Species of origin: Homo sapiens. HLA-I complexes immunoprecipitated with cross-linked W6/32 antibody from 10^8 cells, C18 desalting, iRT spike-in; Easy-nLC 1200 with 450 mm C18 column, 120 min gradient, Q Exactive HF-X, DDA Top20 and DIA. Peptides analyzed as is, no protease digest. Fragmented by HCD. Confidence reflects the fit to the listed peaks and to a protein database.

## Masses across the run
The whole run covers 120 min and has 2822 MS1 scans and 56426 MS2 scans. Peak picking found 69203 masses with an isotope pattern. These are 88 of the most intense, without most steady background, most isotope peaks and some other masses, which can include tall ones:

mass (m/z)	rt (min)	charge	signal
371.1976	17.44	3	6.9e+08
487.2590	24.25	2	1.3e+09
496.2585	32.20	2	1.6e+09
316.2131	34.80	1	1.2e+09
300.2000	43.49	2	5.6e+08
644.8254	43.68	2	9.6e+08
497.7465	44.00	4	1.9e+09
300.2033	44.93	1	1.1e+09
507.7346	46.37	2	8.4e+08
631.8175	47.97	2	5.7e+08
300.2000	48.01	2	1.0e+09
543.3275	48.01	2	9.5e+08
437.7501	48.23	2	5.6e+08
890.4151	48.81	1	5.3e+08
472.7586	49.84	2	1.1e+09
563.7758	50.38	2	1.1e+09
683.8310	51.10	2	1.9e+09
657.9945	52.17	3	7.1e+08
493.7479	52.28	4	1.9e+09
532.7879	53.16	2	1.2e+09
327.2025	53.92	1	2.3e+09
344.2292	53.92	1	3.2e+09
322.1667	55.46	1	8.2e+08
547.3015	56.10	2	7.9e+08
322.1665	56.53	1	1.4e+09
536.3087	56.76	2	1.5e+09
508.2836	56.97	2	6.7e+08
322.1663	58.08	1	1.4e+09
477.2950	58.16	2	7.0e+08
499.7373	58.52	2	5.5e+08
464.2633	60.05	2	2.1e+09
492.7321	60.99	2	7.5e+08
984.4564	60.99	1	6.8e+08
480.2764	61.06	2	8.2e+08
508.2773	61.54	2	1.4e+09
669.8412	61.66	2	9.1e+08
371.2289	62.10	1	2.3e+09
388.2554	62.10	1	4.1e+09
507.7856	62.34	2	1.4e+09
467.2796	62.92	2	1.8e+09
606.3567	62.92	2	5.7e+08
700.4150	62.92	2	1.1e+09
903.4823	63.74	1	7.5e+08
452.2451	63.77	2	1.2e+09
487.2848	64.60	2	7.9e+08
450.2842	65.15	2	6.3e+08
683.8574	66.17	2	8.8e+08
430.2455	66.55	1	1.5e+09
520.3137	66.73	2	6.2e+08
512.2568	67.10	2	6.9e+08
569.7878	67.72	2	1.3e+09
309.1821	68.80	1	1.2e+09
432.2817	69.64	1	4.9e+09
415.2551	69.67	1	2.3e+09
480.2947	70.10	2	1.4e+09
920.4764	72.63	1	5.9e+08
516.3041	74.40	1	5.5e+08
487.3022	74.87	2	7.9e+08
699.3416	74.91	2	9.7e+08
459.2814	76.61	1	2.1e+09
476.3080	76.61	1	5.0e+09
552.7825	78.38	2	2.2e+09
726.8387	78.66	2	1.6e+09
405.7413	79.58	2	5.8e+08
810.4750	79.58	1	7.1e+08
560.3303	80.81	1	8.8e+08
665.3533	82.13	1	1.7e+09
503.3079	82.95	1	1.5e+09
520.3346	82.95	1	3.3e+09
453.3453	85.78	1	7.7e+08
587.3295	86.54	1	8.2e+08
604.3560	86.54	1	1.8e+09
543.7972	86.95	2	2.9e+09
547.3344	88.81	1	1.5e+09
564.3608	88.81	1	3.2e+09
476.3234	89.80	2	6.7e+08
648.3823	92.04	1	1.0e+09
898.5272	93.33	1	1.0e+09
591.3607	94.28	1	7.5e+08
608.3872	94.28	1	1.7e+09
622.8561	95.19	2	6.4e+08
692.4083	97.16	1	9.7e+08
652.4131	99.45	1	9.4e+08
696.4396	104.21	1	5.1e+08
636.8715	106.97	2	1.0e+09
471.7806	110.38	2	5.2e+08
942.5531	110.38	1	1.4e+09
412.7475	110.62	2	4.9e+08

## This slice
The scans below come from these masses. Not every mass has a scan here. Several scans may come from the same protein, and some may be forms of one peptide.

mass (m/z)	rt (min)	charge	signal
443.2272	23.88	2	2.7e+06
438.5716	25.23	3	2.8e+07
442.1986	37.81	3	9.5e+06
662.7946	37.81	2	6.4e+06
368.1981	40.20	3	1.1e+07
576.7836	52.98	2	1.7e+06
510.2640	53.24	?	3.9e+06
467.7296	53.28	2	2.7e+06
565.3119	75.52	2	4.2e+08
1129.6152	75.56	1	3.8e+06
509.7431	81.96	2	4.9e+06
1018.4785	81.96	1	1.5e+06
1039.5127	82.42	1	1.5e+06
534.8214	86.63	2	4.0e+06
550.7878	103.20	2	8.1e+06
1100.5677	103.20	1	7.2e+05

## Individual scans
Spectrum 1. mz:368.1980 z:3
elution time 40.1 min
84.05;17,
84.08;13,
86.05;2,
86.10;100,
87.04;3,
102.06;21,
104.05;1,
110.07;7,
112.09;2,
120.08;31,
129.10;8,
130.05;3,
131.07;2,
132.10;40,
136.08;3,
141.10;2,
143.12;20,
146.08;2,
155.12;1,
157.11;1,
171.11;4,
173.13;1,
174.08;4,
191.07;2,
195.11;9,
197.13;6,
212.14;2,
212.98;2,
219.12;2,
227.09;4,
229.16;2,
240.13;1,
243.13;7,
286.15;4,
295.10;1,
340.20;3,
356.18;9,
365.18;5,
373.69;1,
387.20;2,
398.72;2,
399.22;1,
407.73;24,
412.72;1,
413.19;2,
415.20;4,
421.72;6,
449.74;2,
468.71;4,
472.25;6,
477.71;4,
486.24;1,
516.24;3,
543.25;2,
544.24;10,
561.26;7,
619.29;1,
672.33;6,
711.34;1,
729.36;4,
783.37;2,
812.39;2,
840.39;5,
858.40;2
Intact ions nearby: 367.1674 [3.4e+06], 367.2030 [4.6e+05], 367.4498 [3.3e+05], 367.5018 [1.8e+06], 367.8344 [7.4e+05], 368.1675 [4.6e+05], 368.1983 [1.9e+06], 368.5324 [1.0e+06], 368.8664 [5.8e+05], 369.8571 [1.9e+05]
Fragment annotation: 132.10 (y1 +L) | 286.15 (b2 +RE) | 415.20 (b3 +E) | 544.24 (b4 +E) | 672.33 (b5 +K) | 729.36 (b6 +G) | 365.18 (b6²⁺) | 421.72 (b7²⁺ +I) | 486.24 (b8²⁺ +E) | 243.13 (y2-H2O) | 711.34 (b6-H2O) | 356.18 (b6-H2O²⁺) | 412.72 (b7-H2O²⁺) | 387.20 (a3) | 516.24 (a4) | 143.12 (int. GI-CO) | 171.11 (int. GI) | 84.05 (Imm-E-H2O) | 84.08 (Imm-K-NH3) | 86.10 (Imm-L/I) | 102.06 (Imm-E) | 112.09 (Imm-R-NH3)
Hits: {"REEEKGIEL": "99%"}
Protein: Deoxyguanosine kinase, mitochondrial (DGUOK, Q16854)

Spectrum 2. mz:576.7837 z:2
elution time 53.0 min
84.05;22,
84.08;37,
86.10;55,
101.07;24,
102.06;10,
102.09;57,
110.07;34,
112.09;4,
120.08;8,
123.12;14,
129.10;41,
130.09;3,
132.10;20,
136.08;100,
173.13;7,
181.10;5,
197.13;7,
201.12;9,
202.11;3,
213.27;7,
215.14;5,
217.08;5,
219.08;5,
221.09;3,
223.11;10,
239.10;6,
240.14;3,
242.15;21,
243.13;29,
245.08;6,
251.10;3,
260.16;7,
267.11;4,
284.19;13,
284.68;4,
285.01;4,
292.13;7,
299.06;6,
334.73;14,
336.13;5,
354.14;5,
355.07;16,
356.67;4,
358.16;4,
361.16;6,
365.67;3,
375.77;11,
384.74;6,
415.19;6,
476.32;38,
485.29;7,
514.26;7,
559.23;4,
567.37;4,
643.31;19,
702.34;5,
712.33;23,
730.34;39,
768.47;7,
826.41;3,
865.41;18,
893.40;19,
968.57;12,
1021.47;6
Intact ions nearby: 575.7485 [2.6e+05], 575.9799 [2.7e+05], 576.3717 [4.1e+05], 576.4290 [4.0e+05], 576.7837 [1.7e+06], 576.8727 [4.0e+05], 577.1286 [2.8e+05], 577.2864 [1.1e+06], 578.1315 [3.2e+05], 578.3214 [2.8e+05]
Fragment annotation: 132.10 (y1 +L) | 260.16 (y2 +Q) | 415.19 (b3 +REE) | 514.26 (b4 +V) | 643.31 (b5 +E) | 730.34 (b6 +S) | 365.67 (b6²⁺) | 893.40 (b7 +Y) | 1021.47 (b8 +Q) | 242.15 (y2-H2O) | 243.13 (y2-NH3) | 712.33 (b6-H2O) | 356.67 (b6-H2O²⁺) | 702.34 (a6) | 865.41 (a7) | 358.16 (int. EEV) | 84.05 (Imm-E-H2O) | 86.10 (Imm-L/I) | 101.07 (Imm-Q) | 102.06 (Imm-E) | 112.09 (Imm-R-NH3) | 136.08 (Imm-Y)
Hits: {"REEVESYQL": "98%"}
Protein: Cadherin EGF LAG seven-pass G-type receptor 2 (CELSR2, Q9HCU4)

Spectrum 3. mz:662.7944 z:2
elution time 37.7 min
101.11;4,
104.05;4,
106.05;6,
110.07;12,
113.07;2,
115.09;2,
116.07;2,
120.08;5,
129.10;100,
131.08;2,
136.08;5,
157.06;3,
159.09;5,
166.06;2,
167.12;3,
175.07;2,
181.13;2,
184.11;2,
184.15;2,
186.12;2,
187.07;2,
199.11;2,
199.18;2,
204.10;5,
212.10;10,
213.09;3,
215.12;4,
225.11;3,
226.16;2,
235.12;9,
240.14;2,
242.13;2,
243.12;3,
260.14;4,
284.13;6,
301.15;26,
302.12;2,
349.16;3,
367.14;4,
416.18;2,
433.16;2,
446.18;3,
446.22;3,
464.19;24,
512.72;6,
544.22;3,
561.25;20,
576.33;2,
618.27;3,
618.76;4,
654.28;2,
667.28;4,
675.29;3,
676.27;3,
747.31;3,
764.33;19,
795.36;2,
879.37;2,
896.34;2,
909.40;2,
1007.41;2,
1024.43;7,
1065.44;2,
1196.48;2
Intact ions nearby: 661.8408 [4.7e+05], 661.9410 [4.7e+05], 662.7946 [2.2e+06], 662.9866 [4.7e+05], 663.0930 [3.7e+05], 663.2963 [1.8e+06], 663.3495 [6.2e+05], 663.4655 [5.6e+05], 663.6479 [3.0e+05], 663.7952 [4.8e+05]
Fragment annotation: 204.10 (y2 +NA) | 301.15 (y3 +P) | 416.18 (y4 +D) | 667.28 (y6 +HN) | 764.33 (y7 +P) | 879.37 (y8 +D) | 1065.44 (y9 +W) | 1196.48 (y10 +M) | 260.14 (b2 +KM) | 446.22 (b3 +W) | 561.25 (b4 +D) | 795.36 (b6 +PH) | 909.40 (b7 +N) | 1024.43 (b8 +D) | 512.72 (b8²⁺) | 618.27 (b10²⁺ +PN) | 187.07 (y2-NH3) | 284.13 (y3-NH3) | 747.31 (y7-NH3) | 242.13 (b2-H2O) | 243.12 (b2-NH3) | 544.22 (b4-NH3) | 1007.41 (b8-NH3) | 101.11 (a1) | 654.28 (prec-NH3²⁺) | 184.11 (int. PN-CO) | 212.10 (int. PN) | 213.09 (int. DP) | 235.12 (int. PH) | 302.12 (int. WD) | 349.16 (int. PHN) | 367.14 (int. HND) | 433.16 (int. MWD) | 464.19 (int. DPHN) | 675.29 (int. PHNDPN) | 104.05 (Imm-M) | 110.07 (Imm-H) | 159.09 (Imm-W)
Hits: {"KMWDPHNDPNA": "99%"}
Protein: U1 small nuclear ribonucleoprotein 70 kDa (SNRNP70, P08621)

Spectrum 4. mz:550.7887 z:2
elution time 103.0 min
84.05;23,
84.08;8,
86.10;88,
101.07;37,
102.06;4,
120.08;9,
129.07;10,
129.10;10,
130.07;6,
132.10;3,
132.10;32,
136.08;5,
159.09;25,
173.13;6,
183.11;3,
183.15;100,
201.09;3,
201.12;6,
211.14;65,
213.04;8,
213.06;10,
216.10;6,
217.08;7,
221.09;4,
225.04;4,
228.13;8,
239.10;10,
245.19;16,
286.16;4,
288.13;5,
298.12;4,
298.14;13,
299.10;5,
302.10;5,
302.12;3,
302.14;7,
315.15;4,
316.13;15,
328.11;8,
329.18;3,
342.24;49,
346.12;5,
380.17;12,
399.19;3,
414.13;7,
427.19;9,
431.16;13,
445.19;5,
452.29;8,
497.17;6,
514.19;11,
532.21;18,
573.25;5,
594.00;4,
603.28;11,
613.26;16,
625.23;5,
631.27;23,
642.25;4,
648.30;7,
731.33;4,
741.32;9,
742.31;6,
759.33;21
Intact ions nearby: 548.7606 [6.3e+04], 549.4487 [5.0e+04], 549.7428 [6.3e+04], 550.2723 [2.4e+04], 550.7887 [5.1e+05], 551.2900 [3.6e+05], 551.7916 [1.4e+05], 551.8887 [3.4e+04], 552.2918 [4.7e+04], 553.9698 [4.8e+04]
Fragment annotation: 132.10 (y1 +L) | 245.19 (y2 +L) | 342.24 (y3 +P) | 316.13 (b2 +WE) | 431.16 (b3 +D) | 532.21 (b4 +T) | 631.27 (b5 +V) | 759.33 (b6 +Q) | 452.29 (y4-H2O) | 298.12 (b2-H2O) | 514.19 (b4-H2O) | 613.26 (b5-H2O) | 741.32 (b6-H2O) | 742.31 (b6-NH3) | 288.13 (a2) | 603.28 (a5) | 731.33 (a6) | 173.13 (int. TV-CO) | 183.11 (int. TV-H2O) | 183.15 (int. PL-CO) | 201.12 (int. TV) | 211.14 (int. PL) | 217.08 (int. DT) | 228.13 (int. VQ) | 328.11 (int. EDT-H2O) | 329.18 (int. TVQ) | 346.12 (int. EDT) | 445.19 (int. EDTV) | 84.05 (Imm-E-H2O) | 86.10 (Imm-L/I) | 101.07 (Imm-Q) | 102.06 (Imm-E) | 159.09 (Imm-W)
Hits: {"WEDTVQPLL": "99%"}
Protein: Condensin-2 complex subunit H2 (NCAPH2, Q6IBW4)

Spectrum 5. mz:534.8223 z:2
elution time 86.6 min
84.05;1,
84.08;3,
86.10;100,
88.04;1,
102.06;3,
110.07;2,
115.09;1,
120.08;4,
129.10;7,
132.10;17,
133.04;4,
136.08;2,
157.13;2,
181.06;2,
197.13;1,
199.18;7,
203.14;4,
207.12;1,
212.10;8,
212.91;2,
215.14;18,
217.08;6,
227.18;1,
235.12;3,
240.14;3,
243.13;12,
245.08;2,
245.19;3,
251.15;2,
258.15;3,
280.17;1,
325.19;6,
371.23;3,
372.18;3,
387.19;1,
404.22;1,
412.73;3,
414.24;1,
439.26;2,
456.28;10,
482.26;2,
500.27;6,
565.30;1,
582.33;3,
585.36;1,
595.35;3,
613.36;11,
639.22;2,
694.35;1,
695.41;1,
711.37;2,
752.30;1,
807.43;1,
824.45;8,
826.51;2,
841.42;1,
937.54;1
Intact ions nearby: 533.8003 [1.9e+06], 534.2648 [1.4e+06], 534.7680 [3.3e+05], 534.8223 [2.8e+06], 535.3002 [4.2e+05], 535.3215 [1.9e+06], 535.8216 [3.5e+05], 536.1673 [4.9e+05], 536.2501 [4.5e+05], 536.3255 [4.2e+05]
Fragment annotation: 132.10 (y1 +L) | 245.19 (y2 +I) | 456.28 (y4 +PN) | 826.51 (y7 +EKI) | 243.13 (b2 +LE) | 372.18 (b3 +E) | 500.27 (b4 +K) | 613.36 (b5 +I) | 824.45 (b7 +PN) | 412.73 (b7²⁺) | 937.54 (b8 +I) | 227.18 (y2-H2O) | 439.26 (y4-NH3) | 482.26 (b4-H2O) | 595.35 (b5-H2O) | 807.43 (b7-NH3) | 404.22 (b7-NH3²⁺) | 215.14 (a2) | 585.36 (a5) | 212.10 (int. PN) | 240.14 (int. EK-H2O) | 258.15 (int. EK) | 325.19 (int. IPN) | 371.23 (int. EKI) | 387.19 (int. EEK) | 84.05 (Imm-E-H2O) | 84.08 (Imm-K-NH3) | 86.10 (Imm-L/I) | 102.06 (Imm-E)
Hits: {"LEEKIPNIL": "99%"}
Protein: Glutathione S-transferase A4 (GSTA4, O15217)

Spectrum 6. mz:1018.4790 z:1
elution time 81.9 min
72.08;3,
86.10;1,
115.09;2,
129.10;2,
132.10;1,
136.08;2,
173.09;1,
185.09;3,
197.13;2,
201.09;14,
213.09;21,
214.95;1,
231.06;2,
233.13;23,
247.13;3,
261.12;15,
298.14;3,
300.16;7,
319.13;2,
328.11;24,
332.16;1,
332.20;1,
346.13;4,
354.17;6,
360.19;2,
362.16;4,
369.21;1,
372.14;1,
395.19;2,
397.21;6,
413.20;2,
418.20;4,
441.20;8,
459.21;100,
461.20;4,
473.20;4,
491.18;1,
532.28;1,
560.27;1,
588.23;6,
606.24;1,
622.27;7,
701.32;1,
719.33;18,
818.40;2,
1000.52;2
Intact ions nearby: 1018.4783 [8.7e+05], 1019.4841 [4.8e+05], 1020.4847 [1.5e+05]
Fragment annotation: 132.10 (y1 +L) | 247.13 (y2 +D) | 362.16 (y3 +D) | 459.21 (y4 +P) | 622.27 (y5 +Y) | 719.33 (y6 +P) | 818.40 (y7 +V) | 201.09 (b2 +AE) | 300.16 (b3 +V) | 397.21 (b4 +P) | 560.27 (b5 +Y) | 441.20 (y4-H2O) | 701.32 (y6-H2O) | 173.09 (a2) | 369.21 (a4) | 532.28 (a5) | 185.09 (int. PD-CO) | 197.13 (int. VP) | 213.09 (int. PD) | 231.06 (int. DD) | 233.13 (int. PY-CO) | 261.12 (int. PY) | 328.11 (int. PDD) | 360.19 (int. VPY) | 473.20 (int. PYPD) | 491.18 (int. YPDD) | 588.23 (int. PYPDD) | 72.08 (Imm-V) | 86.10 (Imm-L/I) | 136.08 (Imm-Y)
Hits: {"AEVPYPDDL": "99%"}
Protein: Superkiller complex protein 2 (SKIC2, Q15477)

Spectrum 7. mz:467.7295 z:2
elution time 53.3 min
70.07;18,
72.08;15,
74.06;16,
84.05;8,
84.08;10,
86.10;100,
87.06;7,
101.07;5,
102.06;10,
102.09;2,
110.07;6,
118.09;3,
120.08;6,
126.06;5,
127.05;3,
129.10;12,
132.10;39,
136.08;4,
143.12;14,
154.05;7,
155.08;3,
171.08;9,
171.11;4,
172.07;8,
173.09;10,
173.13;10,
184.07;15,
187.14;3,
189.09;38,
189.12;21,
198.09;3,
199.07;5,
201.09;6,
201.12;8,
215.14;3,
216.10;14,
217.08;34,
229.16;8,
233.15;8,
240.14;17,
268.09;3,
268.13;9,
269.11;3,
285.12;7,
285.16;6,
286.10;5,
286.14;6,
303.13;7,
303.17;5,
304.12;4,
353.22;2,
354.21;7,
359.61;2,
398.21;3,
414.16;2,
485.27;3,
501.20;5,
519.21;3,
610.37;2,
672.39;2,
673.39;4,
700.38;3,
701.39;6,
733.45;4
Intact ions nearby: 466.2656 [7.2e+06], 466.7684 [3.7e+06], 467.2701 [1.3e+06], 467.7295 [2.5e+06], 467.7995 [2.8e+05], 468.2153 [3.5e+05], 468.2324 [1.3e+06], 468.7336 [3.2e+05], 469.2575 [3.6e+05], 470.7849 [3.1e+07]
Fragment annotation: 132.10 (y1 +L) | 189.12 (y2 +G) | 303.17 (y3 +N) | 217.08 (b2 +SE) | 304.12 (b3 +S) | 519.21 (b5 +QS) | 171.11 (y2-H2O) | 285.16 (y3-H2O) | 286.14 (y3-NH3) | 485.27 (y5-H2O) | 199.07 (b2-H2O) | 286.10 (b3-H2O) | 414.16 (b4-H2O) | 501.20 (b5-H2O) | 189.09 (a2) | 172.07 (int. NG) | 173.13 (int. SI-CO) | 198.09 (int. SQ-H2O) | 201.12 (int. SI) | 216.10 (int. SQ) | 285.12 (int. SQS-H2O) | 303.13 (int. SQS) | 84.05 (Imm-E-H2O) | 86.10 (Imm-L/I) | 87.06 (Imm-N) | 101.07 (Imm-Q) | 102.06 (Imm-E)
Hits: {"SESQSINGL": "99%"}
Protein: Diphthine methyl ester synthase (DPH5, Q9H2P9)

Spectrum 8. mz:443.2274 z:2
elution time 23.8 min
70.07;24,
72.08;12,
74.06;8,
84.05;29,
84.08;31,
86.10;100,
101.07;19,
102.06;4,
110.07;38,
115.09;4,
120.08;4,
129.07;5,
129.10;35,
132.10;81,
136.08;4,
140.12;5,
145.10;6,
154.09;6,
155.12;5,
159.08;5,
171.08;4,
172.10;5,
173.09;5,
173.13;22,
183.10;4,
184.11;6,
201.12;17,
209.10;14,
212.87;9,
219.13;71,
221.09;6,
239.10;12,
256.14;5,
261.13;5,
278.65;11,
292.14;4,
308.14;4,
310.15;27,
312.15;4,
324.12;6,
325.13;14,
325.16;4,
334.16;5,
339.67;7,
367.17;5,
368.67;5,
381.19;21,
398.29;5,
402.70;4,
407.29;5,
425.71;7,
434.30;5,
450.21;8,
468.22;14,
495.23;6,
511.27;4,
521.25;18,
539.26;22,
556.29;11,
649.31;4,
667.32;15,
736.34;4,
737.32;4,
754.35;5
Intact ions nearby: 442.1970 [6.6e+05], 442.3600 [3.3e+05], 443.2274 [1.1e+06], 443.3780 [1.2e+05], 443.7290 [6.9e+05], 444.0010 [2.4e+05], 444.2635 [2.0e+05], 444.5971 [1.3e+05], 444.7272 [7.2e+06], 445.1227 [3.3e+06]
Fragment annotation: 132.10 (y1 +L) | 219.13 (y2 +S) | 173.09 (b2 +TA) | 310.15 (b3 +H) | 381.19 (b4 +A) | 468.22 (b5 +S) | 539.26 (b6 +A) | 667.32 (b7 +Q) | 334.16 (b7²⁺) | 754.35 (b8 +S) | 201.12 (y2-H2O) | 292.14 (b3-H2O) | 450.21 (b5-H2O) | 521.25 (b6-H2O) | 261.13 (b6-H2O²⁺) | 649.31 (b7-H2O) | 325.16 (b7-H2O²⁺) | 736.34 (b8-H2O) | 737.32 (b8-NH3) | 368.67 (b8-H2O²⁺) | 74.06 (a1) | 145.10 (a2) | 511.27 (a6) | 159.08 (int. AS) | 209.10 (int. AH) | 367.17 (int. AHAS) | 84.05 (Imm-Q-NH3) | 86.10 (Imm-L/I) | 101.07 (Imm-Q) | 110.07 (Imm-H)
Hits: {"TAHASAQSL": "99%"}
Protein: Tumor protein D53 (TPD52L1, Q16890)

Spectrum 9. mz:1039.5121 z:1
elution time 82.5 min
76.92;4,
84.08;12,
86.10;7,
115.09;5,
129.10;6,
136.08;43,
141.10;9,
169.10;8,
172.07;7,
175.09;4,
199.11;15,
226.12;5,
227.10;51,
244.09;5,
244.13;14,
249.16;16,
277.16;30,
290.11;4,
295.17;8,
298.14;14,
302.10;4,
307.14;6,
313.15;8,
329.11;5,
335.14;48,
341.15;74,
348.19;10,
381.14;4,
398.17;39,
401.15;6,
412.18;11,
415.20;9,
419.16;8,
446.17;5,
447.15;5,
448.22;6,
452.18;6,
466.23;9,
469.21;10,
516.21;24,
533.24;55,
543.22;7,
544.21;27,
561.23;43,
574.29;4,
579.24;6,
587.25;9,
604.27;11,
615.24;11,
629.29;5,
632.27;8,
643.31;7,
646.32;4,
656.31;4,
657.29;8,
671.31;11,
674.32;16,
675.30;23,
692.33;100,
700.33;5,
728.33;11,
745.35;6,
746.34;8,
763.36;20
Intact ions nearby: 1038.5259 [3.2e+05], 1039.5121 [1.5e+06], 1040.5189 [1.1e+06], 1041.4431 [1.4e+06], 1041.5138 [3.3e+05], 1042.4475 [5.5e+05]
Fragment annotation: 295.17 (y2 +YL) | 466.23 (y4 +NG) | 692.33 (y6 +PE) | 763.36 (y7 +A) | 277.16 (b2 +YL) | 348.19 (b3 +A) | 574.29 (b5 +PE) | 745.35 (b7 +NG) | 448.22 (y4-H2O) | 674.32 (y6-H2O) | 675.30 (y6-NH3) | 746.34 (y7-NH3) | 671.31 (b6-NH3) | 728.33 (b7-NH3) | 249.16 (a2) | 298.14 (int. APE) | 335.14 (int. NGY) | 341.15 (int. PEN) | 398.17 (int. PENG) | 412.18 (int. APEN) | 561.23 (int. PENGY) | 86.10 (Imm-L/I) | 136.08 (Imm-Y)
Hits: {"YLAPENGYL": "99%"}
Protein: U1 small nuclear ribonucleoprotein 70 kDa (SNRNP70, P08621)

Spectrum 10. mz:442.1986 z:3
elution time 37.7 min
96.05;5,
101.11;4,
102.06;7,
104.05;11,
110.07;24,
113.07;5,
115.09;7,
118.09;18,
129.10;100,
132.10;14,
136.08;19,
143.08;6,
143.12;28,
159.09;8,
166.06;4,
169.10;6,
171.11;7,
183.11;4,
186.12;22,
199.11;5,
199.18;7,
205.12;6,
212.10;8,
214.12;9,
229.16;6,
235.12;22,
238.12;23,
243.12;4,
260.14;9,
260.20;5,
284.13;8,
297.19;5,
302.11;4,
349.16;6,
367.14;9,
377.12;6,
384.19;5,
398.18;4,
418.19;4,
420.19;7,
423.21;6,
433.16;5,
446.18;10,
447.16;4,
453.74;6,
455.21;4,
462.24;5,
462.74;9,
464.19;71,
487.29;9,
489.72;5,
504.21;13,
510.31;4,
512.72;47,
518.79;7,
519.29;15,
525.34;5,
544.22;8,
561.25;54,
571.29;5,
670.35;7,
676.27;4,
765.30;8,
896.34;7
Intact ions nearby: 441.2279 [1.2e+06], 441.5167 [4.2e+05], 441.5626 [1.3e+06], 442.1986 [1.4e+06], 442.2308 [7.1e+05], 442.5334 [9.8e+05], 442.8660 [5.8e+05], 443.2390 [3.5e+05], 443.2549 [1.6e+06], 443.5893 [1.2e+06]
The same neutral mass as scan 3, in a different charge state and at about the same time. Recurring here: scan 3's b2, b4 and b8²⁺.
Fragment annotation: 260.14 (b2 +KM) | 561.25 (b4 +WD) | 398.18 (b6²⁺ +PH) | 455.21 (b7²⁺ +N) | 512.72 (b8²⁺ +D) | 284.13 (y3-NH3) | 243.12 (b2-NH3) | 544.22 (b4-NH3) | 504.21 (b8-NH3²⁺) | 101.11 (a1) | 349.16 (int. PHN) | 367.14 (int. HND) | 433.16 (int. MWD) | 464.19 (int. DPHN) | 104.05 (Imm-M) | 110.07 (Imm-H) | 159.09 (Imm-W)
Hits: {"KMWDPHNDPNA": "99%"}
Protein: U1 small nuclear ribonucleoprotein 70 kDa (SNRNP70, P08621)

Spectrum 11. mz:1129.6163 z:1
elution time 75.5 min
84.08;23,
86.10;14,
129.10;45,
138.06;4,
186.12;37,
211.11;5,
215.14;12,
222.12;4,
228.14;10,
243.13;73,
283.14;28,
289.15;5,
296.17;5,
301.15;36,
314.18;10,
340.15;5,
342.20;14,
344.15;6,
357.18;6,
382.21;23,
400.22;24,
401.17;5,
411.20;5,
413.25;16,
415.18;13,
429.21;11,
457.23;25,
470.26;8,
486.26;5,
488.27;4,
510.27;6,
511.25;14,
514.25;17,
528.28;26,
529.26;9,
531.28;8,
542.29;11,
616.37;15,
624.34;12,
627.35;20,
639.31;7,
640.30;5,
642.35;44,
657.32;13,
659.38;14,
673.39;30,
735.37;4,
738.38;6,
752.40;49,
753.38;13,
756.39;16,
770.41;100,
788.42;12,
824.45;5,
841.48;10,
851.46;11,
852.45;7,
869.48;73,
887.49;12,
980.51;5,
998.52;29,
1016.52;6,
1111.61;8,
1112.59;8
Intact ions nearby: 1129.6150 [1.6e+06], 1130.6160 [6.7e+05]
Fragment annotation: 488.27 (y4) | 616.37 (y5 +K) | 673.39 (y6 +G) | 788.42 (y7 +D) | 887.49 (y8 +V) | 1016.52 (y9 +E) | 243.13 (b2 +IE) | 342.20 (b3 +V) | 457.23 (b4 +D) | 514.25 (b5 +G) | 642.35 (b6 +K) | 770.41 (b7 +Q) | 869.48 (b8 +V) | 998.52 (b9 +E) | 470.26 (y4-H2O) | 624.34 (b6-H2O) | 752.40 (b7-H2O) | 753.38 (b7-NH3) | 851.46 (b8-H2O) | 852.45 (b8-NH3) | 980.51 (b9-H2O) | 215.14 (a2) | 486.26 (a5) | 841.48 (a8) | 1111.61 (prec-H2O) | 1112.59 (prec-NH3) | 186.12 (int. GK) | 228.14 (int. QV) | 301.15 (int. DGK) | 314.18 (int. GKQ) | 344.15 (int. EVD) | 357.18 (int. QVE) | 400.22 (int. VDGK) | 401.17 (int. EVDG) | 413.25 (int. GKQV) | 429.21 (int. DGKQ) | 84.08 (Imm-K-NH3) | 86.10 (Imm-L/I)
Hits: {"IEVDGKQVEL": "99%"}
Protein: Transforming protein RhoA (RHOA, P61586) (or a close relative)

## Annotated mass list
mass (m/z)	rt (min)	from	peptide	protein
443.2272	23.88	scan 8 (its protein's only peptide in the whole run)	TAHASAQSL	TPD52L1 (rests on one peptide)
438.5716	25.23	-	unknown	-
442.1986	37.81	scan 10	KMWDPHNDPNA	SNRNP70
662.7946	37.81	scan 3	KMWDPHNDPNA	SNRNP70
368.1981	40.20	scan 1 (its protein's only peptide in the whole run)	REEEKGIEL	DGUOK (rests on one peptide)
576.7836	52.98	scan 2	REEVESYQL	CELSR2
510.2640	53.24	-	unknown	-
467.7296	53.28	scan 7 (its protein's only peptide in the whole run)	SESQSINGL	DPH5 (rests on one peptide)
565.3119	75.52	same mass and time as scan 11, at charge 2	IEVDGKQVEL	RHOA (or a close relative)
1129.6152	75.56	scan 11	IEVDGKQVEL	RHOA (or a close relative)
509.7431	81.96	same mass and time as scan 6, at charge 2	AEVPYPDDL	SKIC2
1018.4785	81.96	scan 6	AEVPYPDDL	SKIC2
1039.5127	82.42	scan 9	YLAPENGYL	SNRNP70
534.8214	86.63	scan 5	LEEKIPNIL	GSTA4
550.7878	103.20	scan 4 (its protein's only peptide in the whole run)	WEDTVQPLL	NCAPH2 (rests on one peptide)
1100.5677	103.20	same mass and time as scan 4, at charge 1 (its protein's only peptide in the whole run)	WEDTVQPLL	NCAPH2 (rests on one peptide)

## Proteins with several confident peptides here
- Scans 3, 9 and 10: 2 peptides of U1 small nuclear ribonucleoprotein 70 kDa (SNRNP70, P08621). These scans cover residues 87-97 and 423-431 of its 437 residues.